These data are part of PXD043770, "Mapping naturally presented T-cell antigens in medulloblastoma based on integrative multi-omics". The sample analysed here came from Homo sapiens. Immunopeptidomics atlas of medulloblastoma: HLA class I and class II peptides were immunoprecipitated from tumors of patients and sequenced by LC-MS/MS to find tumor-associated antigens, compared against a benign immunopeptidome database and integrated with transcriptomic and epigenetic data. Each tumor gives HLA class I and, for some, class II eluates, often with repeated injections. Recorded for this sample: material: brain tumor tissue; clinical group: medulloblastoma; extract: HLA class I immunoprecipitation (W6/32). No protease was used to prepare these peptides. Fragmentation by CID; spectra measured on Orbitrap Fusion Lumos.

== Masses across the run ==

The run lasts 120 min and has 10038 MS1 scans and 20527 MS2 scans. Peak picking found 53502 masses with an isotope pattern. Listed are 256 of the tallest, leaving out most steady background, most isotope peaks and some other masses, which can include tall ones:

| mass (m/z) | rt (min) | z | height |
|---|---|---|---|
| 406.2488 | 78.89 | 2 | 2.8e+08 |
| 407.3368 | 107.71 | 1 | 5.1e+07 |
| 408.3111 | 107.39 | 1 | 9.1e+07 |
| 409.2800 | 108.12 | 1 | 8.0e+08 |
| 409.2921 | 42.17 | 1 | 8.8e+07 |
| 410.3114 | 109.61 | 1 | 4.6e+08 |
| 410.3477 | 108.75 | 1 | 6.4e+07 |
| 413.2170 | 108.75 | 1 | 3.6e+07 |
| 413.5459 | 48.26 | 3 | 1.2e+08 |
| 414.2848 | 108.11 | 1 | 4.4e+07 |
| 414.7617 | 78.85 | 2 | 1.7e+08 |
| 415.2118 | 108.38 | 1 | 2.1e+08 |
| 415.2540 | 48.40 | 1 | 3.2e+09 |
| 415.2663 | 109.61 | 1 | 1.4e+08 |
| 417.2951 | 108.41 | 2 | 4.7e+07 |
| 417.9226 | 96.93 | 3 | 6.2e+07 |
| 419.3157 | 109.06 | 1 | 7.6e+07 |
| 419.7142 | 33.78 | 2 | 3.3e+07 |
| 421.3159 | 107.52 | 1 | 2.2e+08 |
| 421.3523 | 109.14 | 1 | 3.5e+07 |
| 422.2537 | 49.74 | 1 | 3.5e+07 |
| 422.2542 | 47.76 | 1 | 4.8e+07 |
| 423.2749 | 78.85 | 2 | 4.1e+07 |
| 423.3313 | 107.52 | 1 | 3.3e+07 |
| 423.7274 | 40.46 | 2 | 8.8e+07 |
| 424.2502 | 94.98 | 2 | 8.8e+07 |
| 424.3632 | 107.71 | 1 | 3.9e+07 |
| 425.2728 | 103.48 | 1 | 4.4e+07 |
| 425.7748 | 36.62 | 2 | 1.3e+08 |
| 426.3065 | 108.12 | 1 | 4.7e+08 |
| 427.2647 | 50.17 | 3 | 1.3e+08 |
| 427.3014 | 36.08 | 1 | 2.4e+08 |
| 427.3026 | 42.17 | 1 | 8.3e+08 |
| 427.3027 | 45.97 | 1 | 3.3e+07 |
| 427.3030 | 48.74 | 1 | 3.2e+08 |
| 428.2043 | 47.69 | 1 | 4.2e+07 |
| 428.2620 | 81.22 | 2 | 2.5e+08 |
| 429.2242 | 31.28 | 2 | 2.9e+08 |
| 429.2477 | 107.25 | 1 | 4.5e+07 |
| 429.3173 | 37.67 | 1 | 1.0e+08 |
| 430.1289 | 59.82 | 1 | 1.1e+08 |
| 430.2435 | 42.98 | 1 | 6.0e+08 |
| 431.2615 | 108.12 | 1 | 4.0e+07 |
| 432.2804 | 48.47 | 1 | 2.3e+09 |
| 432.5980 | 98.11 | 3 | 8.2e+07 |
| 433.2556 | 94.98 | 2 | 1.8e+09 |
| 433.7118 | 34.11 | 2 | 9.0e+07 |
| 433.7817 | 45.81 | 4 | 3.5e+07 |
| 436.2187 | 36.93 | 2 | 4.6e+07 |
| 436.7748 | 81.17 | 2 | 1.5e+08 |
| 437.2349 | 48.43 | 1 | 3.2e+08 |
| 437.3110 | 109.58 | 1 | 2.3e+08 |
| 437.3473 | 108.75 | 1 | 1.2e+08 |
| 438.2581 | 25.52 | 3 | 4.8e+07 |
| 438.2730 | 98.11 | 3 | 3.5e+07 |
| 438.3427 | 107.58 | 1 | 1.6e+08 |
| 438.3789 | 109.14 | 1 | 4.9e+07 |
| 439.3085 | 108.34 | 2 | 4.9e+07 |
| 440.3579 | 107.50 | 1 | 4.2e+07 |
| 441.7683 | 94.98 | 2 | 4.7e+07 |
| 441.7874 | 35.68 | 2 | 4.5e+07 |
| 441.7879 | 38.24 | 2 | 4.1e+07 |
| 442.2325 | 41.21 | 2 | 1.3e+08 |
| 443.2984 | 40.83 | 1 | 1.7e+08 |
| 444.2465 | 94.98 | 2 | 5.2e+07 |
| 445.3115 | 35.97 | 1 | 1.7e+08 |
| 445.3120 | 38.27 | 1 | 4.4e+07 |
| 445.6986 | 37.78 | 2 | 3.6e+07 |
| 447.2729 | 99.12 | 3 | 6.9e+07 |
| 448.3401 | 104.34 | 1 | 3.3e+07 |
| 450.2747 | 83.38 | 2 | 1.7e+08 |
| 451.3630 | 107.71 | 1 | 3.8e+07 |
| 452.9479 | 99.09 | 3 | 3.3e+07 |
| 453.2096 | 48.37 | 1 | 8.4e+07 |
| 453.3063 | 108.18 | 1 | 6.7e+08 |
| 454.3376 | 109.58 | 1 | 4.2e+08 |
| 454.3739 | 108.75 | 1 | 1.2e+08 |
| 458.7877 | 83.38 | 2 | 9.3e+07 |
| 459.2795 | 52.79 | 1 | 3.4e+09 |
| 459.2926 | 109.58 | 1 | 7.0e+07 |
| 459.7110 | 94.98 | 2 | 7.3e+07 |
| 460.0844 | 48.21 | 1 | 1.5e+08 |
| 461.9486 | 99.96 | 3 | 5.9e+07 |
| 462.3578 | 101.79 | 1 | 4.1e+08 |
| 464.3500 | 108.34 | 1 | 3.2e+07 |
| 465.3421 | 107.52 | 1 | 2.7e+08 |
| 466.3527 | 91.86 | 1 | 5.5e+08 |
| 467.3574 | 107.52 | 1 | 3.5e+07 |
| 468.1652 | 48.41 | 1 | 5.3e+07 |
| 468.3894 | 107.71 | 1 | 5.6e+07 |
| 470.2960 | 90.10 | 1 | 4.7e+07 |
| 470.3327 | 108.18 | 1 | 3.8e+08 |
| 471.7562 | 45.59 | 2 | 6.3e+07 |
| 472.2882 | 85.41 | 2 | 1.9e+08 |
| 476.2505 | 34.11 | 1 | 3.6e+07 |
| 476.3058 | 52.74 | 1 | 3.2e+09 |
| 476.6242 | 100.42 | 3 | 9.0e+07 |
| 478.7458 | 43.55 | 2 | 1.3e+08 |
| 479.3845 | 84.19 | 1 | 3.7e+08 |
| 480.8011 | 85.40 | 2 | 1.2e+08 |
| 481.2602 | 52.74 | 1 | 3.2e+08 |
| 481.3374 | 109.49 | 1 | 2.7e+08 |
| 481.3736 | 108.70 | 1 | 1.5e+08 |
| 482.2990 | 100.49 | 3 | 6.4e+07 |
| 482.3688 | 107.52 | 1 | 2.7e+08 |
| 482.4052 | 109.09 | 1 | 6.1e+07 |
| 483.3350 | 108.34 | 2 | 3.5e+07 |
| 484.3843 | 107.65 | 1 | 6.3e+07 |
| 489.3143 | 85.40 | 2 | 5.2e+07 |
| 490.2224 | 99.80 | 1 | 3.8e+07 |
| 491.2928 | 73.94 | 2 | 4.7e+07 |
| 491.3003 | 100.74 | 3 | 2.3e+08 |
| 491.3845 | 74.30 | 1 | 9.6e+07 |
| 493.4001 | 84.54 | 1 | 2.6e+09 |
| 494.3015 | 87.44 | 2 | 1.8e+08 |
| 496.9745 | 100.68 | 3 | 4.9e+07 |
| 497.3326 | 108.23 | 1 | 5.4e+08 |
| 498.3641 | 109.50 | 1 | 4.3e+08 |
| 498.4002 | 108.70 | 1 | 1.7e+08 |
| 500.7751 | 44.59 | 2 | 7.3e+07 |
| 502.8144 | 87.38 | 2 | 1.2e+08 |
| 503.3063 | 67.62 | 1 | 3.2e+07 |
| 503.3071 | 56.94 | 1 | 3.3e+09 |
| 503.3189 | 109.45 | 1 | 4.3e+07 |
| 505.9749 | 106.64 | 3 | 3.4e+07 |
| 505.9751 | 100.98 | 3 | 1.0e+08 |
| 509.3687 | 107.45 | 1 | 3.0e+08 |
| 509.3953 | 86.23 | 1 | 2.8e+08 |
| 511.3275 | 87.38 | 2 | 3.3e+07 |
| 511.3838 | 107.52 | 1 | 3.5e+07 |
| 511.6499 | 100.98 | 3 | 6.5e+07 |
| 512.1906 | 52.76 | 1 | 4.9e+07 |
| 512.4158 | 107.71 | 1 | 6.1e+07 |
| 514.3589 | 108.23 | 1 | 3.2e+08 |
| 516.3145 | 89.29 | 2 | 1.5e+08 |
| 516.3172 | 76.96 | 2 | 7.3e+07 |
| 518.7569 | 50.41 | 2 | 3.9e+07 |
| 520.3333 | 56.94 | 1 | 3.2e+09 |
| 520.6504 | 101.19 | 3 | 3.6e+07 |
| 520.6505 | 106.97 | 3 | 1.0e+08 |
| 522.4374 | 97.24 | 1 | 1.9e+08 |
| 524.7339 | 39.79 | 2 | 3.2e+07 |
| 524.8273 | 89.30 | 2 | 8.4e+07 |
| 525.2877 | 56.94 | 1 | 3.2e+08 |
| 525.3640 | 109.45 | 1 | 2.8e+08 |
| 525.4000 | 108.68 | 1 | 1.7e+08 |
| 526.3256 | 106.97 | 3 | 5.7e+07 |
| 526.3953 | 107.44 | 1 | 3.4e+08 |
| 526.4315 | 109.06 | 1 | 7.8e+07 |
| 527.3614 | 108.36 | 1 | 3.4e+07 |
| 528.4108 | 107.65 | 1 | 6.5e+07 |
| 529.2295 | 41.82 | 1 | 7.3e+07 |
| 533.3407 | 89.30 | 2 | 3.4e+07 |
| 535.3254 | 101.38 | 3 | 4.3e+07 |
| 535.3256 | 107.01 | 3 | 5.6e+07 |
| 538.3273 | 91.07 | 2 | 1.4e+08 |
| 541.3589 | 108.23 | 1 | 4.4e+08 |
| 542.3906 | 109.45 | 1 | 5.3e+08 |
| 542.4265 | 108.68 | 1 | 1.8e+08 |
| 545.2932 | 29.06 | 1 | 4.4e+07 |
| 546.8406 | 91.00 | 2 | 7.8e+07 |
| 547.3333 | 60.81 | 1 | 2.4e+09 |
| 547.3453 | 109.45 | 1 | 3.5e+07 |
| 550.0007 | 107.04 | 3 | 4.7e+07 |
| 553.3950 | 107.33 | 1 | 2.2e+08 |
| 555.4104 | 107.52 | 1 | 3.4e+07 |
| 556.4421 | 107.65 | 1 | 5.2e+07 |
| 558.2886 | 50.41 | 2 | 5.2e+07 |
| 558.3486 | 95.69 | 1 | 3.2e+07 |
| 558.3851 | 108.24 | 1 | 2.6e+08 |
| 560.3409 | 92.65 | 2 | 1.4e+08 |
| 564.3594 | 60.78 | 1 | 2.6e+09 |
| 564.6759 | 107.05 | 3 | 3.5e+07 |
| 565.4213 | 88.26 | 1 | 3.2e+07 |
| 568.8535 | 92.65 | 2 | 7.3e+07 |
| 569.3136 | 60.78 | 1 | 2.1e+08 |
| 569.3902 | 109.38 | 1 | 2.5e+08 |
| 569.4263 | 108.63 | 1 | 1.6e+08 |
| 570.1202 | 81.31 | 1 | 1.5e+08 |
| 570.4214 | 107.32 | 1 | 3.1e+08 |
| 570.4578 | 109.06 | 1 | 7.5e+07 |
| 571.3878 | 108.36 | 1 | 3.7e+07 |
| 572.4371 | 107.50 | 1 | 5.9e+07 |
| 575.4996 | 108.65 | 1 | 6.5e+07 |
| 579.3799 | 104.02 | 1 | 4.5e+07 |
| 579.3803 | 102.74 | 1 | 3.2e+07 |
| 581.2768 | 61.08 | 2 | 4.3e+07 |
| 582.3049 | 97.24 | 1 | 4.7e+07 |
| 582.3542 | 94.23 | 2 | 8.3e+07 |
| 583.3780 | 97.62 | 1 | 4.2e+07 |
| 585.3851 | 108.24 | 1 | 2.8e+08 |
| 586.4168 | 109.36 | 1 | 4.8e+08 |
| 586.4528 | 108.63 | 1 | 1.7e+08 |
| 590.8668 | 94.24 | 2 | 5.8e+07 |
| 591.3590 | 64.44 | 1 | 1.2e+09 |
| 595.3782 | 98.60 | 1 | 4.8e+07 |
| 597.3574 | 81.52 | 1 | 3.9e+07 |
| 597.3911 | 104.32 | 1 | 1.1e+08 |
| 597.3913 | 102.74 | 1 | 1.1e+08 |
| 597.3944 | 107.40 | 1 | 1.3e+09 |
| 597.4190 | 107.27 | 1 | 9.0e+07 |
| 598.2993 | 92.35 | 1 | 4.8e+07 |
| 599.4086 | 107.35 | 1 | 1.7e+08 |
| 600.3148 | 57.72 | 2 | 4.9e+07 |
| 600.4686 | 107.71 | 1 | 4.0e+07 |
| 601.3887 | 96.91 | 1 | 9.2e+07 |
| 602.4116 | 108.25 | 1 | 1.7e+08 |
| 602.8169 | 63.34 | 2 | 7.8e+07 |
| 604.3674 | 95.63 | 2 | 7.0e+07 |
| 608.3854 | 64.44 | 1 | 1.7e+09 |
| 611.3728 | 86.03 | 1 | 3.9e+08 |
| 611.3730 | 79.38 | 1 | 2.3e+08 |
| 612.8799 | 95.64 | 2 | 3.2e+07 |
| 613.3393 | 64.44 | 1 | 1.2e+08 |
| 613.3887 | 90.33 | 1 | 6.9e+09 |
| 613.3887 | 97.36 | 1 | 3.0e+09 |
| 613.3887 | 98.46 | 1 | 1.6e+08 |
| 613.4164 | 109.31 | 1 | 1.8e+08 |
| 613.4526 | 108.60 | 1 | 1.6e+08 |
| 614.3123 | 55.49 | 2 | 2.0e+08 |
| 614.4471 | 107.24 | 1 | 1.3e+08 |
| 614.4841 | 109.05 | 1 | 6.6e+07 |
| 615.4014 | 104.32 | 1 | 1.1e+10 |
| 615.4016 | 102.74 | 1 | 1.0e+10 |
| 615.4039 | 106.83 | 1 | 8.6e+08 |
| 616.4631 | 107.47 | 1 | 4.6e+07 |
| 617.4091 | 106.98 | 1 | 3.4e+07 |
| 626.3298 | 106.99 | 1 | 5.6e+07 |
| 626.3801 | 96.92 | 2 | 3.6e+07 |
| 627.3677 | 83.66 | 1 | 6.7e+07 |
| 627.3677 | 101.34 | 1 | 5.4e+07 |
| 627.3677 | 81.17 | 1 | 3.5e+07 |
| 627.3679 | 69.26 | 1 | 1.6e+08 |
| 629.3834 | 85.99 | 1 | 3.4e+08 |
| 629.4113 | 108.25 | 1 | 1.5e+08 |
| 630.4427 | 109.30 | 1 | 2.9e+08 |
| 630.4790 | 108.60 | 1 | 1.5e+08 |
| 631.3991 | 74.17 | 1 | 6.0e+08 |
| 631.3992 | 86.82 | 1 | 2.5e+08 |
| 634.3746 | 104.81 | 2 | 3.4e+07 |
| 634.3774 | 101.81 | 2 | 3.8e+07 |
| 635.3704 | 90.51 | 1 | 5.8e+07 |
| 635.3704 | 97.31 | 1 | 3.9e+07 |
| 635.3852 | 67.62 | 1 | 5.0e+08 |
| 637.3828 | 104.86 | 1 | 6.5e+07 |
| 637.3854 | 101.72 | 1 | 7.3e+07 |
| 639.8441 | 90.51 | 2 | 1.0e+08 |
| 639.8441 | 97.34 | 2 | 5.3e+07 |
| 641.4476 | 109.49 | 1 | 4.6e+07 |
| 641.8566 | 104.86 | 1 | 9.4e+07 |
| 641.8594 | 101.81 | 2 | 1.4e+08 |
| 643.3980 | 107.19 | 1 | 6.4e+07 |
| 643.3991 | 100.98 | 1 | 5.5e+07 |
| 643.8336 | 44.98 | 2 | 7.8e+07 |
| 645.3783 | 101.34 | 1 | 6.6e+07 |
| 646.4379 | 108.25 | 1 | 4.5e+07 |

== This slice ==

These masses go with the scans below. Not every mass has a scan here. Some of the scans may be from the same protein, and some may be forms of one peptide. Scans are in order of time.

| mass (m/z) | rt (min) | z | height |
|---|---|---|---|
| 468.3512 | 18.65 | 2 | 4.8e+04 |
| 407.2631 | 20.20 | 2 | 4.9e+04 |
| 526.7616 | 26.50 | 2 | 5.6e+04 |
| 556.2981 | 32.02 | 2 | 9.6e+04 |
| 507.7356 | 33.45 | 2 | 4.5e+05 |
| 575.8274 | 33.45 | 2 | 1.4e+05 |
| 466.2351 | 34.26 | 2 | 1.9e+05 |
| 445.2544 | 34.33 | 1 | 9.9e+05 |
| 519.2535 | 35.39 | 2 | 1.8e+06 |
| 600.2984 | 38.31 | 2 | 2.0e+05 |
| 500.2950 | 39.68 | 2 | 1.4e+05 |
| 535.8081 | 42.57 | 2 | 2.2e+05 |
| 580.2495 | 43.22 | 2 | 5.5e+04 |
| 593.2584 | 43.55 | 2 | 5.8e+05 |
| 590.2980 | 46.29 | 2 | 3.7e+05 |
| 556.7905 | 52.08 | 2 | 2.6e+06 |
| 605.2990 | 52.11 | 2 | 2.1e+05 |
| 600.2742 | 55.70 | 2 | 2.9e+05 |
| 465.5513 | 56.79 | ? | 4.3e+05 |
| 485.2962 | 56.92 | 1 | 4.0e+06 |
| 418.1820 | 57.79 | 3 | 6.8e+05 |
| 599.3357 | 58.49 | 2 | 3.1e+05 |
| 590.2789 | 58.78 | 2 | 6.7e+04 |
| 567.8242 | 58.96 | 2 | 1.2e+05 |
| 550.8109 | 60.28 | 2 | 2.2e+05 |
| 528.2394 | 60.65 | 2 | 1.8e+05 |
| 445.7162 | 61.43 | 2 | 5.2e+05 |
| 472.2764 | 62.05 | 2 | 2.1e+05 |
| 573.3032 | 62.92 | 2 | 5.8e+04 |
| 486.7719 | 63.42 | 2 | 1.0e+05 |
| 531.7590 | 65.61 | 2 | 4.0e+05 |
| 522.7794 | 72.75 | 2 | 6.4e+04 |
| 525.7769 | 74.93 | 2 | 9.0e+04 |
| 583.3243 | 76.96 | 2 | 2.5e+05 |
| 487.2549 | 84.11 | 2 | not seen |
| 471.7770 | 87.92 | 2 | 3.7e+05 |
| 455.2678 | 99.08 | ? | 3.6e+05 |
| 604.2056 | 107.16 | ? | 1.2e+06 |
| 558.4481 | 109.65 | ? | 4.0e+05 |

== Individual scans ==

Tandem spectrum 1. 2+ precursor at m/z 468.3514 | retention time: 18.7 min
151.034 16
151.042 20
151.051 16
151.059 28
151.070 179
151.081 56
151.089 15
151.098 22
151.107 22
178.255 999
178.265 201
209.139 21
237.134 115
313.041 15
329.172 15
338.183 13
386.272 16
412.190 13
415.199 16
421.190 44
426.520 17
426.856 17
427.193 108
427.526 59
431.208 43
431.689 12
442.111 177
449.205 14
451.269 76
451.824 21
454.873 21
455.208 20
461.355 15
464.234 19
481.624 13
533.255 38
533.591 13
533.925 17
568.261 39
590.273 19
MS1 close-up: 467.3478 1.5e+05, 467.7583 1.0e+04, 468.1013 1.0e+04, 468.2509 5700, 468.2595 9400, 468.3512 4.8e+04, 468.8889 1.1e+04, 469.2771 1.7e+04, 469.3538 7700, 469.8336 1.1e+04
Candidates: no peptide assigned

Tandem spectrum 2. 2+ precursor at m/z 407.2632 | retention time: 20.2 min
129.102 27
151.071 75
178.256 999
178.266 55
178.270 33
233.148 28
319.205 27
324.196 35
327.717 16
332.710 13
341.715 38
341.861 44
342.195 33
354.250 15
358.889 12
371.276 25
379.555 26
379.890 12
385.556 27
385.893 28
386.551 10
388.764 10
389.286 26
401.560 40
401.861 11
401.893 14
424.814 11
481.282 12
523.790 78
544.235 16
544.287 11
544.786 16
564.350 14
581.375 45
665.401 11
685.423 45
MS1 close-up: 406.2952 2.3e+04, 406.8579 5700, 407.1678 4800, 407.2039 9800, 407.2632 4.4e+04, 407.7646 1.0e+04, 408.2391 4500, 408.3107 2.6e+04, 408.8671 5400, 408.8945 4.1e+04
Candidates: {"KAKGPVTI": "80%", "KPKLNTL": "10%"}
Protein: General transcription factor II-I (GTF2I, P78347), if the peptide is right
Peaks accounted for (top candidate):
233.15 y2
332.71 b7-H2O^2+
341.72 b7^2+
564.35 b6-NH3
581.38 b6
665.40 b7-NH3
685.42 y7

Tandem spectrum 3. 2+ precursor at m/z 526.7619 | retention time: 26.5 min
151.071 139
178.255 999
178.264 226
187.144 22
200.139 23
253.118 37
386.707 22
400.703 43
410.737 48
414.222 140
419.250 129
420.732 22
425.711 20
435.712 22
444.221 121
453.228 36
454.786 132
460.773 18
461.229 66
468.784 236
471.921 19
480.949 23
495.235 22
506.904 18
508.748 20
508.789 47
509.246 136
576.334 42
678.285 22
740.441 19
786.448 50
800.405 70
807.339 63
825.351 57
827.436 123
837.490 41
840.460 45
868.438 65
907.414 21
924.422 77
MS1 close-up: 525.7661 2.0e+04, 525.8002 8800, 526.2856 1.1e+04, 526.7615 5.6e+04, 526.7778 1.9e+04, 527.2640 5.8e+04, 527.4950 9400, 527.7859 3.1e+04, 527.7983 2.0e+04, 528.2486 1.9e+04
Candidates: {"KVFNSSHSF": "90%"}
Protein: Ubiquitin-like modifier-activating enzyme ATG7 (ATG7, O95352)
Peaks accounted for:
253.12 y2
400.70 b7^2+
435.71 b8-NH3^2+
444.22 b8^2+
678.29 y6
800.41 b7
807.34 y7-H2O
825.35 y7
924.42 y8

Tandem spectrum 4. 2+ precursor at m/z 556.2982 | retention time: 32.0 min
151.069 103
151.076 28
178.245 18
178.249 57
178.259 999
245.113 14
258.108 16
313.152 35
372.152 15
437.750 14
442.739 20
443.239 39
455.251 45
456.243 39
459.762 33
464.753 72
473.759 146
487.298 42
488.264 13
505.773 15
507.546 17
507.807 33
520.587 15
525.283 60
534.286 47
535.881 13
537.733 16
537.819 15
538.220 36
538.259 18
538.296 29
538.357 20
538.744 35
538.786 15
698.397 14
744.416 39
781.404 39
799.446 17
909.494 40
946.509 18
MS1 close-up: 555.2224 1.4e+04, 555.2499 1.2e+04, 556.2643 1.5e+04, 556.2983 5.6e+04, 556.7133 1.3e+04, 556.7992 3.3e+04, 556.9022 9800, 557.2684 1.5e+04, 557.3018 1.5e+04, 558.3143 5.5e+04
Candidates: {"TTKRPNTFF": "99%"}
Protein: Large ribosomal subunit protein eL20 (RPL18A, Q02543)
Peaks accounted for:
313.15 y2
455.25 y7^2+
464.75 b8-H2O^2+
473.76 b8^2+
487.30 b4
505.77 y8^2+
698.40 b6
781.40 y6
799.45 b7
909.49 y7
946.51 b8

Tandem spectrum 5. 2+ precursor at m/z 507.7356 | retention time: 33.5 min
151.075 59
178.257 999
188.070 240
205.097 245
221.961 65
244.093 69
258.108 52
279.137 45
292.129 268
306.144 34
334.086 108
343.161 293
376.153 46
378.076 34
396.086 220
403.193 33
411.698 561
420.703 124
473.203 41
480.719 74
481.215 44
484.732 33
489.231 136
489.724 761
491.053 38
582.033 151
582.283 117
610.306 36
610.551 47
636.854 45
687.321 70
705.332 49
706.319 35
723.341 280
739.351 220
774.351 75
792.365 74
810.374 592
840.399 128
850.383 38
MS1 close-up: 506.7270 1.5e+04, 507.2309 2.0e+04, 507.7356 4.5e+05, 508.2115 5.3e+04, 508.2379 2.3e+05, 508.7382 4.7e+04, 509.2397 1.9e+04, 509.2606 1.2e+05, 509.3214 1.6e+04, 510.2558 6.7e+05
Candidates: {"SSTPHNVSW": "99%"}
Protein: Caspase-4 (CASP4, P49662) (or a close relative)
Peaks accounted for:
205.10 y1
258.11 b3-H2O
292.13 y2
411.70 y7-H2O^2+
420.70 y7^2+
705.33 b7-H2O
706.32 b7-NH3
723.34 b7
739.35 y6
792.37 b8-H2O
810.37 b8
840.40 y7

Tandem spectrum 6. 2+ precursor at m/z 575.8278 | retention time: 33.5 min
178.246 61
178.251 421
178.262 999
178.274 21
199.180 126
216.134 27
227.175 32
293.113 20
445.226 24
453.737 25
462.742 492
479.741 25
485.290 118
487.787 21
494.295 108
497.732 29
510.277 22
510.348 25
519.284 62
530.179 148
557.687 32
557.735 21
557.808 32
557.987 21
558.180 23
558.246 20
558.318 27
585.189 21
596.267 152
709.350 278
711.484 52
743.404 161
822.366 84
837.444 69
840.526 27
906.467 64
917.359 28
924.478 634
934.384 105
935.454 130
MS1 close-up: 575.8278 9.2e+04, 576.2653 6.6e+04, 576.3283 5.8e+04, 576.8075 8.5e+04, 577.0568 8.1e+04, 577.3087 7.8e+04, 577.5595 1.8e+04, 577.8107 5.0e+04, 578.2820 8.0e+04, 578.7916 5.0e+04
Candidates: {"LISKIREEY": "80%", "LLSKIREEY": "15%"}
Protein: Tubulin beta chain (TUBB, P07437) (or a close relative)
Peaks accounted for (top candidate):
199.18 a2
216.13 int(SK)
227.18 b2
293.11 y2-H2O
453.74 y7-H2O^2+
462.74 y7^2+
485.29 b8^2+
510.28 y8-H2O^2+
519.28 y8^2+
596.27 y4
709.35 y5
711.48 b6
837.44 y6
840.53 b7
906.47 y7-H2O
924.48 y7

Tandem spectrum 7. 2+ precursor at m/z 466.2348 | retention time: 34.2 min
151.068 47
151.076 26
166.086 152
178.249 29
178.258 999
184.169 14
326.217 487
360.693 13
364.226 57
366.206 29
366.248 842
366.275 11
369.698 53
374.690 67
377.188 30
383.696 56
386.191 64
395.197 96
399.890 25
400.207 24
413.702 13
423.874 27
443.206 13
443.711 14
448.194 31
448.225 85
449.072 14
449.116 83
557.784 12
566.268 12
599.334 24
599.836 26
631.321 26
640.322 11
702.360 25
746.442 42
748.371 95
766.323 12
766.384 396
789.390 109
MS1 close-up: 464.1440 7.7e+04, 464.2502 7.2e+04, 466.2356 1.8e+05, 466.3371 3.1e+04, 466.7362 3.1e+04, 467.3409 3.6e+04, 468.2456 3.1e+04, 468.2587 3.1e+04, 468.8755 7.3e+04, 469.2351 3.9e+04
Candidates: {"AASAQHSLF": "99%"}
Protein: Zinc finger protein ZIC 1 (ZIC1, Q15915)
Peaks accounted for:
166.09 y1
366.21 y3
374.69 b8-H2O^2+
383.70 b8^2+
386.19 y7-H2O^2+
395.20 y7^2+
566.27 b6
631.32 y5
702.36 y6
748.37 b8-H2O
766.38 b8
789.39 y7

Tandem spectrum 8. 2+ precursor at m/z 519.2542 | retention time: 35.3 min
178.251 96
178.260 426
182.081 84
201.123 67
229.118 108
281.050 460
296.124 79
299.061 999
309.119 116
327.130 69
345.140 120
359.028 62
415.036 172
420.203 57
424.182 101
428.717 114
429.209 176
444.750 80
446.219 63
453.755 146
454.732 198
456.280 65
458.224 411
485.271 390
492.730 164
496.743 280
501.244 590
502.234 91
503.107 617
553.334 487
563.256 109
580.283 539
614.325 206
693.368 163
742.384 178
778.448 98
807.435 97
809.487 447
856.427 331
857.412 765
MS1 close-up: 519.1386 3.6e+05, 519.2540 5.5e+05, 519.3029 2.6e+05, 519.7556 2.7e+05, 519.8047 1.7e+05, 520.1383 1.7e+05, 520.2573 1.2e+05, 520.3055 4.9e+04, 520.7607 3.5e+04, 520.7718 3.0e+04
Candidates: {"[+42.0106]-SSQIRQNY": "99%"}
Protein: Ferritin light chain (FTL, P02792)
Peaks accounted for:
182.08 y1
296.12 y2
327.13 b3-H2O
345.14 b3
420.20 b7-NH3^2+
424.18 y3
428.72 b7^2+
446.22 y7-NH3^2+
454.73 y7^2+
458.22 b4
563.26 y4-NH3
580.28 y4
614.33 b5
693.37 y5
742.38 b6
856.43 b7

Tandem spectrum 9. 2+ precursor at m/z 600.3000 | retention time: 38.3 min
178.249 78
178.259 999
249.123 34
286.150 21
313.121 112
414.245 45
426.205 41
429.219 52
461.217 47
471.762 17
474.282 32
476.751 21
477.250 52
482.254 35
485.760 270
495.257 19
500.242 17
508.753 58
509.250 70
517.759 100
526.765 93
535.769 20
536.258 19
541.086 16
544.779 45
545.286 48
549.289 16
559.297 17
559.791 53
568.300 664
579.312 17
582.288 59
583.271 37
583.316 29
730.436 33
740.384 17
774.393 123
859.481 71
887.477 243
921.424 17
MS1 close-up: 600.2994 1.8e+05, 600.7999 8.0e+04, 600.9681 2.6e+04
Candidates: {"REKMTQIM[+15.9949]F": "99%"}
Protein: Actin, cytoplasmic 1 (ACTB, P60709) (or a close relative)
Peaks accounted for:
249.12 y2-CH4SO
286.15 b2
313.12 y2
414.25 b3
426.21 y3
508.75 b8-H2O^2+
509.25 b8-NH3^2+
517.76 b8^2+
545.29 b4
568.30 precursor-CH4SO^2+
774.39 b6
859.48 a7
887.48 b7

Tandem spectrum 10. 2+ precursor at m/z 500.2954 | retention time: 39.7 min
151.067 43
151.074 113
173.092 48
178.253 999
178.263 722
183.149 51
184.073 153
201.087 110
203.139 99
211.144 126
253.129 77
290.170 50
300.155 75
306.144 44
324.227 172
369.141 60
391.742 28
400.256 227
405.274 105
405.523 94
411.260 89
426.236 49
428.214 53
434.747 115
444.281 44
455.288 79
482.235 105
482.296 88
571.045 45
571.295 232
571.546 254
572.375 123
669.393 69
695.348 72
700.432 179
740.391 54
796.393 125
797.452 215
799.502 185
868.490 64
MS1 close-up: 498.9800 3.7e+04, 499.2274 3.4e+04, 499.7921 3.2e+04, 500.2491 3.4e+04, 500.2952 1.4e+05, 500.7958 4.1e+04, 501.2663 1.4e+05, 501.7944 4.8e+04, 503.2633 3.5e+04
Candidates: {"AEVQKLQAL": "99%"}
Protein: Kinectin (KTN1, Q86UP2)
Peaks accounted for:
173.09 a2
201.09 b2
203.14 y2
300.16 b3
391.74 y7-NH3^2+
400.26 y7^2+
426.24 b8-NH3^2+
428.21 b4
434.75 b8^2+
444.28 y4
572.38 y5
669.39 b6
700.43 y6
797.45 b7
799.50 y7
868.49 b8

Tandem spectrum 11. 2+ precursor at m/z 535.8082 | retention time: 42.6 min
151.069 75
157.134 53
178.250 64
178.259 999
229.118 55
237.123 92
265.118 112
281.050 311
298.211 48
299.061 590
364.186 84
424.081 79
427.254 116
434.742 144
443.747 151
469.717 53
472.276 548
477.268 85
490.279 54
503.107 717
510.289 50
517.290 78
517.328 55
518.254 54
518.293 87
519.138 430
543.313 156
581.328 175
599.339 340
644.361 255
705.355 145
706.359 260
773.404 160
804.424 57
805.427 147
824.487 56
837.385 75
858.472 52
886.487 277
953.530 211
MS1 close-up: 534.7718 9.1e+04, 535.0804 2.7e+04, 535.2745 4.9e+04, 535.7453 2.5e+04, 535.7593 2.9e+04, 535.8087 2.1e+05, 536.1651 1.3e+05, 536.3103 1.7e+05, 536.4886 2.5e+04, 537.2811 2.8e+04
Candidates: {"AILETAPKEV": "99%"}
Protein: Ribosome-binding protein 1 (RRBP1, Q9P2E9)
Peaks accounted for:
157.13 a2
229.12 y2-H2O
298.21 b3
427.25 b4
434.74 y8-H2O^2+
443.75 y8^2+
472.28 y4
477.27 b9^2+
510.29 b5-H2O
543.31 y5
581.33 b6-H2O
599.34 b6
644.36 y6
773.40 y7
824.49 b8
886.49 y8
953.53 b9

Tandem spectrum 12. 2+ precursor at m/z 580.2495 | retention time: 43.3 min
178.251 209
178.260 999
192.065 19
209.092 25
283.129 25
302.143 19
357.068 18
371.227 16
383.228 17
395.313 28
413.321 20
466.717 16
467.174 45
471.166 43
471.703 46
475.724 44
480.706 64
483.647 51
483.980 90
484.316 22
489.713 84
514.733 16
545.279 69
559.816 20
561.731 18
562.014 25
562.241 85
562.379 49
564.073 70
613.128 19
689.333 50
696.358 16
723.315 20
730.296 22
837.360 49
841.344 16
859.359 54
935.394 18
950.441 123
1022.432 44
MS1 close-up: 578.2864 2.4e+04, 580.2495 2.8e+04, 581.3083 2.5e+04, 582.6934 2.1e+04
Candidates: {"HSMDMKFTY": "99%"}
Protein: Endothelial PAS domain-containing protein 1 (EPAS1, Q99814)
Peaks accounted for:
283.13 y2
471.17 b4
480.71 b8-H2O^2+
489.71 b8^2+
689.33 y5
730.30 b6
859.36 b7-H2O
935.39 y7
1022.43 y8

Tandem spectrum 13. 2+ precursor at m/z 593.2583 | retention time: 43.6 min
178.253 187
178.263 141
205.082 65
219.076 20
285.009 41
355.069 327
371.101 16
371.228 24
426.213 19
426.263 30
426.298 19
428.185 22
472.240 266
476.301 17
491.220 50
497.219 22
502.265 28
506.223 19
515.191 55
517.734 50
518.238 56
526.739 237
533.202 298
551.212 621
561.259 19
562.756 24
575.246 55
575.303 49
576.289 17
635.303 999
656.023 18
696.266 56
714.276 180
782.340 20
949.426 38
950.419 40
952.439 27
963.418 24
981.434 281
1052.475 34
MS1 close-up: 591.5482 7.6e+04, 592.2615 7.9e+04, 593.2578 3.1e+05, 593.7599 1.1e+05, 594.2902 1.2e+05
Candidates: {"SGGTTM[+15.9949]YPGIAD": "90%"}
Protein: Actin, cytoplasmic 1 (ACTB, P60709) (or a close relative)
Peaks accounted for:
205.08 y2
472.24 y5
533.20 b6-H2O
551.21 b6
561.26 precursor-CH4SO^2+
635.30 y6
696.27 b7-H2O
714.28 b7
782.34 y7
963.42 b10-H2O
981.43 b10
1052.48 b11

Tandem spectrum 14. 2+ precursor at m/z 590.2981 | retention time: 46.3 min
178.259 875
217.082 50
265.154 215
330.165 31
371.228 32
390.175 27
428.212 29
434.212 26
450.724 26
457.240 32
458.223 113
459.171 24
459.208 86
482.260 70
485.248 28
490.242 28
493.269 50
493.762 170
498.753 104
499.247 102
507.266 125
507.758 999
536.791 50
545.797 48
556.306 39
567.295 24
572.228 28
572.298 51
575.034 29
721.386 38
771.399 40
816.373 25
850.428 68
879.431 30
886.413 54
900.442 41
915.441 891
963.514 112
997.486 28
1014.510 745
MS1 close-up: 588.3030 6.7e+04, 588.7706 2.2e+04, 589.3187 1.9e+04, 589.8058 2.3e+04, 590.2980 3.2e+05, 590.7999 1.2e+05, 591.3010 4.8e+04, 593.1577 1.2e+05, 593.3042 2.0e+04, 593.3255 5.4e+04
Candidates: {"SEIEKNDVVF": "99%"}
Protein: Endothelial PAS domain-containing protein 1 (EPAS1, Q99814)
Peaks accounted for:
217.08 b2
265.15 y2
330.17 b3
371.23 int(IEK)
428.21 int(NDVV)
457.24 int(KNDV)
458.22 b8^2+
459.21 b4
482.26 y8^2+
498.75 b9-H2O^2+
499.25 b9-NH3^2+
507.76 b9^2+
721.39 y6
816.37 b7
850.43 y7
915.44 b8
963.51 y8
997.49 b9-NH3
1014.51 b9

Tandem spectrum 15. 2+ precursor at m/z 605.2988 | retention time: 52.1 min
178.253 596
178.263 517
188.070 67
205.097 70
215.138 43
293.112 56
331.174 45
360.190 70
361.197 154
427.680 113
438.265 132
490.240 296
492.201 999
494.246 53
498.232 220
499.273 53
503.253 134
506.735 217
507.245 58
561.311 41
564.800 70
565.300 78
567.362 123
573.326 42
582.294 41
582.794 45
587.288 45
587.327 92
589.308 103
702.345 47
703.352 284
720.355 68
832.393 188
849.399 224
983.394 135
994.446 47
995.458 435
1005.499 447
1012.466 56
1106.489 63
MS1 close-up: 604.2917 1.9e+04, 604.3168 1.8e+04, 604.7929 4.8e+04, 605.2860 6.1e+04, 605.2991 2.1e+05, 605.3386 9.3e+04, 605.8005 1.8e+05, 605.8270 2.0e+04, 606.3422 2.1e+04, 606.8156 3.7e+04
Candidates: {"LTYENVERW": "99%"}
Protein: Ras-related protein Rab-11A (RAB11A, P62491) (or a close relative)
Peaks accounted for:
205.10 y1
215.14 b2
293.11 int(YE)
360.19 b3-H2O
361.20 y2
490.24 y3
494.25 b8-H2O^2+
498.23 y7^2+
503.25 b8^2+
507.25 b4
589.31 y4
702.35 b6-H2O
703.35 y5
720.36 b6
832.39 y6
849.40 b7
995.46 y7
1005.50 b8

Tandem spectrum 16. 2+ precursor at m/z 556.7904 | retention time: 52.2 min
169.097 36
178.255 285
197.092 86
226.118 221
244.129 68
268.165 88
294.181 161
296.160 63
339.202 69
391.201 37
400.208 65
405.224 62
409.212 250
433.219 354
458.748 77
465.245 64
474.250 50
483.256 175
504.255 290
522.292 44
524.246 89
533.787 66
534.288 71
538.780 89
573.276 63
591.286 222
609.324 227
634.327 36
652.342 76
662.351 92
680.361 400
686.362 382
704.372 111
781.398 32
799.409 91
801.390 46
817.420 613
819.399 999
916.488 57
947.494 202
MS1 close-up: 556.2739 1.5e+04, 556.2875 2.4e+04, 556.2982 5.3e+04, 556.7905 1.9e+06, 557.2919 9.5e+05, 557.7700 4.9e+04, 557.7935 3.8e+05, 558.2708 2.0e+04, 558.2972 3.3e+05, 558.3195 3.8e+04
Candidates: {"FERASDKLF": "55%", "FERASDLKF": "35%"}
Protein: Coiled-coil domain-containing protein 81 (CCDC81, Q6ZN84), if the peptide is right
Peaks accounted for (top candidate):
296.16 y5-H2O^2+
405.22 a3
433.22 b3
465.25 b8-H2O^2+
474.25 b8^2+
483.26 y8^2+
504.26 b4
522.29 y4
573.28 b5-H2O
591.29 b5
609.32 y5
662.35 y6-H2O
680.36 y6
947.49 b8

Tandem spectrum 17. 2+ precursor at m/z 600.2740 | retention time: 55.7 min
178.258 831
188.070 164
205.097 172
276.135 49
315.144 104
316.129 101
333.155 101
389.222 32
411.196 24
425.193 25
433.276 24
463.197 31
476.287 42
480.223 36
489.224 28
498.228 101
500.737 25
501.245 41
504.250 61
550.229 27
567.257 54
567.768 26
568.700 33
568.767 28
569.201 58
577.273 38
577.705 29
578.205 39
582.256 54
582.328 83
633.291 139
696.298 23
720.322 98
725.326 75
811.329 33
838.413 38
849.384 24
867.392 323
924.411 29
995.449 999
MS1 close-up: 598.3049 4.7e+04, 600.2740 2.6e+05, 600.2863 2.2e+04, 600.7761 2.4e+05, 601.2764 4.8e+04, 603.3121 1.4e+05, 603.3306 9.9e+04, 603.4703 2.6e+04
Candidates: {"KM[+15.9949]LDESFQW": "99%"}
Protein: Motile sperm domain-containing protein 2 (MOSPD2, Q8NHP6)
Peaks accounted for:
205.10 y1
276.14 b2
315.14 y2-H2O
316.13 y2-NH3
333.16 y2
389.22 b3
425.19 b7-H2O^2+
463.20 y3-NH3
480.22 y3
489.22 b8-H2O^2+
498.23 b8^2+
504.25 b4
550.23 y4-NH3
567.26 y4
633.29 b5
696.30 y5
720.32 b6
811.33 y6
849.38 b7-H2O
867.39 b7
924.41 y7
995.45 b8

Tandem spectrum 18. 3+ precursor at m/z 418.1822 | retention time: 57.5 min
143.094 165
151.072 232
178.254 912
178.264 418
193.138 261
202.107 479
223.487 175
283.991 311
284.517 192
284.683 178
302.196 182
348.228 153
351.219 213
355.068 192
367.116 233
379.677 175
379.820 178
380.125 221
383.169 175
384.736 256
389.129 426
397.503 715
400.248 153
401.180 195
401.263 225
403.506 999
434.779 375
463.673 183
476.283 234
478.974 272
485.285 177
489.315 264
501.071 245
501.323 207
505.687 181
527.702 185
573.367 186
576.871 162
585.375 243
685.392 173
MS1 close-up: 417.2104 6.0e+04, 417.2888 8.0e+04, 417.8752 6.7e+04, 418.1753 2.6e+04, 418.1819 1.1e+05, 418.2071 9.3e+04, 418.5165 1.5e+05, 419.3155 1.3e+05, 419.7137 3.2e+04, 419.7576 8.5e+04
Candidates: no confident match

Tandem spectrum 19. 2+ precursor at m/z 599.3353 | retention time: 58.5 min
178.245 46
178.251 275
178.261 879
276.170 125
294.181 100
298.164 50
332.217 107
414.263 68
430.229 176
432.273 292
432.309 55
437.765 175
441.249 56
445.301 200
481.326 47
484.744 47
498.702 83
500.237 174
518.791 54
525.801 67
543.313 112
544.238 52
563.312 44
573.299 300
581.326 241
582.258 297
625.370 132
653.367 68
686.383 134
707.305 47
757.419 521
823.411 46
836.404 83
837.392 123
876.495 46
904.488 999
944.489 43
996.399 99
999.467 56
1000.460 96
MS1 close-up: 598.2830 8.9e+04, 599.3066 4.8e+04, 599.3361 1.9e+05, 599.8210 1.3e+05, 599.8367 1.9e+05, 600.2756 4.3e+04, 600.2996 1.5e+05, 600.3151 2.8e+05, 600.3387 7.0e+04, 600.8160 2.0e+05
Candidates: {"RTLSDIAFKF": "90%"}
Protein: Guanine nucleotide exchange factor DBS (MCF2L, O15068)
Peaks accounted for:
276.17 y2-H2O
294.18 y2
441.25 y3
573.30 b5
625.37 y5
686.38 b6
757.42 b7
876.50 a8
904.49 b8

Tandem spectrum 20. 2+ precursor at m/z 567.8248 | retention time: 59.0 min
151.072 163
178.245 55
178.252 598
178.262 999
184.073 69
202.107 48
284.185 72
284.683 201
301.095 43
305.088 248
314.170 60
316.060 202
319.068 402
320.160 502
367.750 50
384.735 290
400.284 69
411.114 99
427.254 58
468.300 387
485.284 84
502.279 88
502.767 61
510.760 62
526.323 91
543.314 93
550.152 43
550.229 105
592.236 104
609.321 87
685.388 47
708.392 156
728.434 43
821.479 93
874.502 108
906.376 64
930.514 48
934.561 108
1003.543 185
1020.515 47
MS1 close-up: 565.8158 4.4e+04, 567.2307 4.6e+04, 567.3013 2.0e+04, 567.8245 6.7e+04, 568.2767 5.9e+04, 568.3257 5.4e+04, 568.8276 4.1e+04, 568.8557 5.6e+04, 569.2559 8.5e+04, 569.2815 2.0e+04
Candidates: {"AELLVKGYEI": "99%"}
Protein: Microtubule-actin cross-linking factor 1, isoforms 1/2/3/4/5 (MACF1, Q9UPN3)
Peaks accounted for:
314.17 b3
427.25 b4
502.28 b9^2+
526.32 b5
609.32 y5
708.39 y6
821.48 y7
874.50 b8
934.56 y8
1003.54 b9

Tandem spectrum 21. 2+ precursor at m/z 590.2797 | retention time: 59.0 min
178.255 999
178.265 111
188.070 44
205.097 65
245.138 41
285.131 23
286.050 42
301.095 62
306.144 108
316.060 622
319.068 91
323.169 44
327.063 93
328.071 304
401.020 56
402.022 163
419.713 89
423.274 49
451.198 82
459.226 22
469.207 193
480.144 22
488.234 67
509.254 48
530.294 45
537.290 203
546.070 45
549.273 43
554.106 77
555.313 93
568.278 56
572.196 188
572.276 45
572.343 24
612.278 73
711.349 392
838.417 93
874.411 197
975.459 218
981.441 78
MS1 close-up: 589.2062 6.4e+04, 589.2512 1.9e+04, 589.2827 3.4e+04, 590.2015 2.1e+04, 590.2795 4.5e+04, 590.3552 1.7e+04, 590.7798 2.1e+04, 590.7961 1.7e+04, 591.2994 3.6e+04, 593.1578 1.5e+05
Candidates: {"HLM[+15.9949]DVVYTW": "98%"}
Protein: Exosome RNA helicase MTR4 (MTREX, P42285)
Peaks accounted for:
205.10 y1
306.14 y2
451.20 y3-H2O
469.21 y3
488.23 b8^2+
568.28 y4
612.28 b5
711.35 b6
874.41 b7
975.46 b8

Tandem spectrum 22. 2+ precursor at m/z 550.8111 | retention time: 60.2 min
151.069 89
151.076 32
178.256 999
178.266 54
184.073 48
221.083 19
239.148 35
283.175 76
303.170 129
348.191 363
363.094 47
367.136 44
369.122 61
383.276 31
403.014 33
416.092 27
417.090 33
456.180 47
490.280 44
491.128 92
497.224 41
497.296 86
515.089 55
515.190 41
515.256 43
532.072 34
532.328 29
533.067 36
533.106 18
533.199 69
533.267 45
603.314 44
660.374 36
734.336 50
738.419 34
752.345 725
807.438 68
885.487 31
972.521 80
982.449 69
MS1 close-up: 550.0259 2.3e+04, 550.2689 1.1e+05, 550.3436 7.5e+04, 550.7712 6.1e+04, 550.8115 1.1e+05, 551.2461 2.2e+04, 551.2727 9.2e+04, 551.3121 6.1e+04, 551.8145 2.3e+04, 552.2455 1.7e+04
Candidates: {"KSFPSIFKF": "90%"}
Protein: Cotranscriptional regulator ARB2A (ARB2A, Q8WUF8)
Peaks accounted for:
660.37 b6
738.42 y6
807.44 b7
885.49 y7
972.52 y8

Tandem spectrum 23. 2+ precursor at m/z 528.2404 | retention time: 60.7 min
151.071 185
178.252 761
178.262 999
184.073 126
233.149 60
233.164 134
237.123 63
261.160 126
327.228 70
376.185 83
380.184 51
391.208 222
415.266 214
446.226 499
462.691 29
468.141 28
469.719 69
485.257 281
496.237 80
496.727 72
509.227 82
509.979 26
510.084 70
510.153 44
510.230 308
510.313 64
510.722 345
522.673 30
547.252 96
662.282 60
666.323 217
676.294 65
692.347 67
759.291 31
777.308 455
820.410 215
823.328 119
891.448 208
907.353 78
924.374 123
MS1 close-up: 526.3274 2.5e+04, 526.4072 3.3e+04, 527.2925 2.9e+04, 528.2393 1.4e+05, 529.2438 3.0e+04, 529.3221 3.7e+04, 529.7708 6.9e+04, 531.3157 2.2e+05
Candidates: {"FLDGNEM[+15.9949]TL": "99%"}
Protein: Chloride intracellular channel protein 4 (CLIC4, Q9Y696)
Peaks accounted for:
233.15 y2
233.16 a2
261.16 b2
376.19 b3
380.18 y3
496.24 precursor-CH4SO^2+
509.23 y4
547.25 b5
662.28 y6-H2O
676.29 b6
777.31 y7-H2O
823.33 b7
907.35 b8-NH3
924.37 b8
Further peaks fit a co-eluting peptide: RSFPGFQAF, 2+, precursor 528.77. Ions: y2 237.12, b3 391.21, y6 666.32, b6 692.35, b7 820.41, b8 891.45

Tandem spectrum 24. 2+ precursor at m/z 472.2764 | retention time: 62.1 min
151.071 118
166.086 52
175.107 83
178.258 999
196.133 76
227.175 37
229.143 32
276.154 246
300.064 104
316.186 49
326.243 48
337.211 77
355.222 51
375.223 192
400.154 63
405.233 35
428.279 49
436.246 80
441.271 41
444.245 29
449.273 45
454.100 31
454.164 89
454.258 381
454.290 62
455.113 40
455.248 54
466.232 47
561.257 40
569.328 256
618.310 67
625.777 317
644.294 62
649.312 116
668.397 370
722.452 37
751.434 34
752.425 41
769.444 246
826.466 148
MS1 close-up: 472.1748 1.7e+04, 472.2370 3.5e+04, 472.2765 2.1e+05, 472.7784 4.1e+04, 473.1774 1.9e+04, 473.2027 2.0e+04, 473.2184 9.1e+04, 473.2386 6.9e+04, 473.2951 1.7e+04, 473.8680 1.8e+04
Candidates: {"ILVDQVTGV": "99%"}
Protein: ELAV-like protein 4 (ELAVL4, P26378) (or a close relative)
Peaks accounted for:
175.11 y2
227.18 b2
276.15 y3
326.24 b3
375.22 y4
441.27 b4
569.33 b5
618.31 y6
668.40 b6
751.43 b7-H2O
769.44 b7
826.47 b8

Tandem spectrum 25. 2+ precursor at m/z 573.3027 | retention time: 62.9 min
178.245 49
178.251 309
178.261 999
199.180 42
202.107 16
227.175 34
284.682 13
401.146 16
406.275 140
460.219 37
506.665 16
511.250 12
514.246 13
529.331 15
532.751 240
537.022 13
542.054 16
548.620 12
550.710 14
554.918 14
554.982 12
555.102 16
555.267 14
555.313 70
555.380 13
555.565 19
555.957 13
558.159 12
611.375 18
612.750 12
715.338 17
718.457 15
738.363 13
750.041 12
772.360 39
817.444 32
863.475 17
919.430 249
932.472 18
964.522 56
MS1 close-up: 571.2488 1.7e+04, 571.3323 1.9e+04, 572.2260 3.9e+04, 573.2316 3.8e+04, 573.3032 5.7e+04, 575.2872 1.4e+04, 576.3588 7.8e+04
Candidates: {"IIFGERFTY": "99%"}
Protein: Vitamin D 25-hydroxylase (CYP2R1, Q6VVX0)
Peaks accounted for:
199.18 a2
227.18 b2
460.22 y7^2+
715.34 y5
772.36 y6
863.48 b7
919.43 y7
964.52 b8

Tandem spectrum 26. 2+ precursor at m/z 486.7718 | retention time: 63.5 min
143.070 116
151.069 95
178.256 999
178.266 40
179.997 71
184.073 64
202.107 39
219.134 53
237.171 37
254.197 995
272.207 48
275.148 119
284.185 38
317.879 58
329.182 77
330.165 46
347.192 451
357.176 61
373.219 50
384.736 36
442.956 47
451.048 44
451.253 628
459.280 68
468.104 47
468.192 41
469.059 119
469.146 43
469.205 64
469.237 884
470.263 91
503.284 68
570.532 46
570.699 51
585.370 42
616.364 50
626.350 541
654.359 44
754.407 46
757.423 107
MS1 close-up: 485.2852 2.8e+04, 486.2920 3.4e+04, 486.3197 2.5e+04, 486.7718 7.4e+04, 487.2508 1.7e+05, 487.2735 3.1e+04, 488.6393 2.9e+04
Candidates: {"NEIIGVQSL": "99%"}
Protein: HEAT repeat-containing protein 5B (HEATR5B, Q9P2D3)
Peaks accounted for:
219.13 y2
329.18 a3
330.17 y3-NH3
347.19 y3
357.18 b3
470.26 b4
503.28 y5
616.36 y6
626.35 b6
754.41 b7

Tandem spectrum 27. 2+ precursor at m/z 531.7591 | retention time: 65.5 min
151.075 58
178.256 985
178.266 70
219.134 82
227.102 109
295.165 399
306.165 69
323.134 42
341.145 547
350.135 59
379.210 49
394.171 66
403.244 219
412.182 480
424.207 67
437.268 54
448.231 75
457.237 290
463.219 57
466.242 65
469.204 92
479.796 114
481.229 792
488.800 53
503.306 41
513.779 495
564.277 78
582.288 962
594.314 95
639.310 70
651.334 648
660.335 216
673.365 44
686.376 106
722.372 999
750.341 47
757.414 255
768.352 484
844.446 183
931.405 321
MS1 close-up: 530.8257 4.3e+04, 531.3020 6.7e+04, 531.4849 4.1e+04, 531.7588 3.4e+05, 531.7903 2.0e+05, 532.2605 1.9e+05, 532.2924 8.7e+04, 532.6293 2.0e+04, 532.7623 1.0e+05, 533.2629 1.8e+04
Candidates: {"GGPEAGLGEYL": "99%"}
Protein: Ferritin light chain (FTL, P02792)
Peaks accounted for:
227.10 int(PE)
295.17 y2
323.13 b4-H2O
341.15 b4
350.14 int(GEY)
394.17 b5-H2O
412.18 b5
424.21 y3
463.22 y4-H2O
469.20 b6
481.23 y4
564.28 b7-H2O
582.29 b7
594.31 y5
639.31 b8
651.33 y6
722.37 y7
750.34 b9-H2O
768.35 b9
Further peaks fit a co-eluting peptide: RVFPWASSL, 2+, precursor 531.79. Ions: y2 219.13, y3 306.17, b3 403.24, y6 660.34, b5 686.38, b6 757.41, b7 844.45

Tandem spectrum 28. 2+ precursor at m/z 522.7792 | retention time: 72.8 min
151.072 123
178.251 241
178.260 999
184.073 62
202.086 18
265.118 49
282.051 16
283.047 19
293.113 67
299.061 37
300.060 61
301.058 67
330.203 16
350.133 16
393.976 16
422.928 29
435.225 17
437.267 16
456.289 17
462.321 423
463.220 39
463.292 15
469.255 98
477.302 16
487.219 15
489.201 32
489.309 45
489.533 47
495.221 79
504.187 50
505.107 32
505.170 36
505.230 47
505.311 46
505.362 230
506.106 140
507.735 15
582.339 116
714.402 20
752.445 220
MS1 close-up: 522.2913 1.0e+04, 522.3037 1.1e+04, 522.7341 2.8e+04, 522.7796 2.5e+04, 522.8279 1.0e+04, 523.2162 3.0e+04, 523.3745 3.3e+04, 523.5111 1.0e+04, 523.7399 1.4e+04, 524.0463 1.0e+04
Candidates: {"YEGLIFRF": "98%"}
Protein: Protein wntless homolog (WLS, Q5T9L3)
Peaks accounted for:
265.12 a2
293.11 b2
350.13 b3
435.23 a4
463.22 b4
469.26 y3
582.34 y4
752.45 y6

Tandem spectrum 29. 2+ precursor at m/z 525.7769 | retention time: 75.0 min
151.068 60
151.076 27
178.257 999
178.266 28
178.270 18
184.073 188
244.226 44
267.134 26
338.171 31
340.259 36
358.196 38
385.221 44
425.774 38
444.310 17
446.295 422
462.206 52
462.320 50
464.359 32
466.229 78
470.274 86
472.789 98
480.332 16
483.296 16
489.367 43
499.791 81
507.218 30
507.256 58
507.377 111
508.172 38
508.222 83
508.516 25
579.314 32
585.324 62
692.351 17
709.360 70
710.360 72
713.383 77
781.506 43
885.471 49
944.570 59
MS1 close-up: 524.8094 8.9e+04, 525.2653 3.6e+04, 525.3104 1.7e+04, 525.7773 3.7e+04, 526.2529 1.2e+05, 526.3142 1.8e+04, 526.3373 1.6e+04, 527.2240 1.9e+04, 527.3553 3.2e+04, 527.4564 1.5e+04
Candidates: {"VSIGDLQATF": "90%"}
Protein: Serine/threonine-protein phosphatase 6 regulatory subunit 1 (PPP6R1, Q9UPN7)
Peaks accounted for:
267.13 y2
338.17 y3
466.23 y4
579.31 y5
585.32 b6
713.38 b7
885.47 b9

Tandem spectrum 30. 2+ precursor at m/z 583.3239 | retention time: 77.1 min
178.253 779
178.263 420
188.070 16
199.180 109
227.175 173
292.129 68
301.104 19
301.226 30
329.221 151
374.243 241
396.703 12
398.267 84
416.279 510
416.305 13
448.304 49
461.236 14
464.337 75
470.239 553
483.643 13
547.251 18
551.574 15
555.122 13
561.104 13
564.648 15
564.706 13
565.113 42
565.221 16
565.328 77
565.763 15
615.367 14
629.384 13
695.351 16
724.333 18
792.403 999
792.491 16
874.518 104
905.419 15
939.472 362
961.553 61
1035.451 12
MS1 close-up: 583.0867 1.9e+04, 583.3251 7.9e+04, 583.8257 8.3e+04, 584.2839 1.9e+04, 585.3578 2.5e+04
Candidates: {"LLFPGKAFSW": "99%"}
Protein: Sodium-coupled neutral amino acid transporter 5 (SLC38A5, Q8WUX1)
Peaks accounted for:
199.18 a2
227.18 b2
292.13 y2
374.24 b3
396.70 y7^2+
461.24 y8-H2O^2+
470.24 y8^2+
695.35 y6
792.40 y7
874.52 b8
939.47 y8
961.55 b9

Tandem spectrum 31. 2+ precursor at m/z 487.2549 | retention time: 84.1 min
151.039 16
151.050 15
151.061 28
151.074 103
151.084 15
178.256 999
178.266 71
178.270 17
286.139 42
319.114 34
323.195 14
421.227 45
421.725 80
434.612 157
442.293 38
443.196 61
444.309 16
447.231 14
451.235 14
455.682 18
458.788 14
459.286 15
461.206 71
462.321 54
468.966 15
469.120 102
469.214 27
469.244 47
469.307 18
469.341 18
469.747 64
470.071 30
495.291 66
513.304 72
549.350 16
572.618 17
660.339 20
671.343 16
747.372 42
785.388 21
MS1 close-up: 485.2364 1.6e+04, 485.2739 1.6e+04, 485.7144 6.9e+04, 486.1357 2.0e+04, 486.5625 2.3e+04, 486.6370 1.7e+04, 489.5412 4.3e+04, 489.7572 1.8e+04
Candidates: {"[+42.0106]-ALSM[+15.9949]PLNGL": "90%"}
Protein: Chloride intracellular channel protein 4 (CLIC4, Q9Y696)
Peaks accounted for:
286.14 y3-NH3
443.20 b4-H2O
461.21 b4
513.30 y5
660.34 y6
671.34 b6
747.37 y7
785.39 b7

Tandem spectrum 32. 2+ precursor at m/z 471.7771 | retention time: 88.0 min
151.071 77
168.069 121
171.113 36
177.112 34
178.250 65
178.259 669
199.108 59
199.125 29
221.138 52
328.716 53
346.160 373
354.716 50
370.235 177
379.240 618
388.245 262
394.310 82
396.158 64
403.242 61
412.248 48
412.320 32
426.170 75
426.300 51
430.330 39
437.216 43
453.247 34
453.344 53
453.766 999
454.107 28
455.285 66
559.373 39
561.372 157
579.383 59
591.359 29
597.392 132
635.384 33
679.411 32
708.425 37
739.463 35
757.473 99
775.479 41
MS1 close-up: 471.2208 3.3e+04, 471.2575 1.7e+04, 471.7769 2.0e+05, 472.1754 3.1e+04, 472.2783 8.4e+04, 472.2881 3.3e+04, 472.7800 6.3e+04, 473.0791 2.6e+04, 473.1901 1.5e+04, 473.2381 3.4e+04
Candidates: none found

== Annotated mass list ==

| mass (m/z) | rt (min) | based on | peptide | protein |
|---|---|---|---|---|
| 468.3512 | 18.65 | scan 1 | unlabelled | - |
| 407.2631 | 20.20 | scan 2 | KAKGPVTI (uncertain) | GTF2I, if the peptide is right |
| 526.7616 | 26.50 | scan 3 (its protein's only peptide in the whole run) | KVFNSSHSF | ATG7 (rests on one peptide) |
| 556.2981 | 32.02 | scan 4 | TTKRPNTFF | RPL18A |
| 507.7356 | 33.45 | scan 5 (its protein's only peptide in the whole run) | SSTPHNVSW | CASP4 (or a close relative) (rests on one peptide) |
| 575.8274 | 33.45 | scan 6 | LISKIREEY (I or L uncertain) | TUBB (or a close relative) |
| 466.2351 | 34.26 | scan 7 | AASAQHSLF | ZIC1 |
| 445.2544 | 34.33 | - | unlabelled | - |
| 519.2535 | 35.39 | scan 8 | [+42.0106]-SSQIRQNY | FTL |
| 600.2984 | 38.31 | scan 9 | REKMTQIM[+15.9949]F | ACTB (or a close relative) |
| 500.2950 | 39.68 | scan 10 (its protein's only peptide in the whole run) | AEVQKLQAL | KTN1 (rests on one peptide) |
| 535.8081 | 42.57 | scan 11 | AILETAPKEV | RRBP1 |
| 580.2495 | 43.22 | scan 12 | HSMDMKFTY | EPAS1 |
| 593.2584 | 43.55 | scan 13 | SGGTTM[+15.9949]YPGIAD | ACTB (or a close relative) |
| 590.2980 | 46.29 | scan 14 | SEIEKNDVVF | EPAS1 |
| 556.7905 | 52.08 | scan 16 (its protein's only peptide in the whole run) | FERASDKLF (uncertain) | CCDC81, if the peptide is right (rests on one peptide) |
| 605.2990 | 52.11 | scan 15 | LTYENVERW | RAB11A (or a close relative) |
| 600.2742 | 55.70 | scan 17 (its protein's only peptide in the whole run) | KM[+15.9949]LDESFQW | MOSPD2 (rests on one peptide) |
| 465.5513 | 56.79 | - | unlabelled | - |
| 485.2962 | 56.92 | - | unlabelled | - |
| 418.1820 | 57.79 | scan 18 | unlabelled | - |
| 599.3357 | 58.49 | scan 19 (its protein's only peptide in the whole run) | RTLSDIAFKF | MCF2L (rests on one peptide) |
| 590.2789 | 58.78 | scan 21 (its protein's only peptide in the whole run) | HLM[+15.9949]DVVYTW | MTREX (rests on one peptide) |
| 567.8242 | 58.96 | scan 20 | AELLVKGYEI | MACF1 |
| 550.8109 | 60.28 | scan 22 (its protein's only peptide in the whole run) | KSFPSIFKF | ARB2A (rests on one peptide) |
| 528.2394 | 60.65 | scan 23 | FLDGNEM[+15.9949]TL | CLIC4 |
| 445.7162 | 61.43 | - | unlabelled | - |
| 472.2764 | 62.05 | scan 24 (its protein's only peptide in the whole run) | ILVDQVTGV | ELAVL4 (or a close relative) (rests on one peptide) |
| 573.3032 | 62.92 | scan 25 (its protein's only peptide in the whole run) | IIFGERFTY | CYP2R1 (rests on one peptide) |
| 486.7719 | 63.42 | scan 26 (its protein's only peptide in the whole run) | NEIIGVQSL | HEATR5B (rests on one peptide) |
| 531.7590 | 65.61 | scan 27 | GGPEAGLGEYL | FTL |
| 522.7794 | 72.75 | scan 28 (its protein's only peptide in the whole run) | YEGLIFRF | WLS (rests on one peptide) |
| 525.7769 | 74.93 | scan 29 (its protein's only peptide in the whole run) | VSIGDLQATF | PPP6R1 (rests on one peptide) |
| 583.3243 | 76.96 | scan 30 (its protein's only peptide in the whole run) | LLFPGKAFSW | SLC38A5 (rests on one peptide) |
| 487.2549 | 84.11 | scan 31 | [+42.0106]-ALSM[+15.9949]PLNGL | CLIC4 |
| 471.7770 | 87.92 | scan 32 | unlabelled | - |
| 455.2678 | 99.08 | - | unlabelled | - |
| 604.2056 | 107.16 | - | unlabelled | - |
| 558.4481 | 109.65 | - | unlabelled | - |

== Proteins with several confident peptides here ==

- Scans 8 and 27: 2 peptides of Ferritin light chain (FTL, P02792). These scans cover residues 2-9 and 156-166 of its 175 residues.
- Scans 9 and 13: 2 peptides of Actin, cytoplasmic 1 (ACTB, P60709). These scans cover residues 116-124 and 300-311 of its 375 residues. Each could also come from a close relative.
- Scans 12 and 14: 2 peptides of Endothelial PAS domain-containing protein 1 (EPAS1, Q99814). These scans cover residues 248-256 and 345-354 of its 870 residues.
- Scans 23 and 31: 2 peptides of Chloride intracellular channel protein 4 (CLIC4, Q9Y696). These scans cover residues 2-10 and 178-186 of its 253 residues.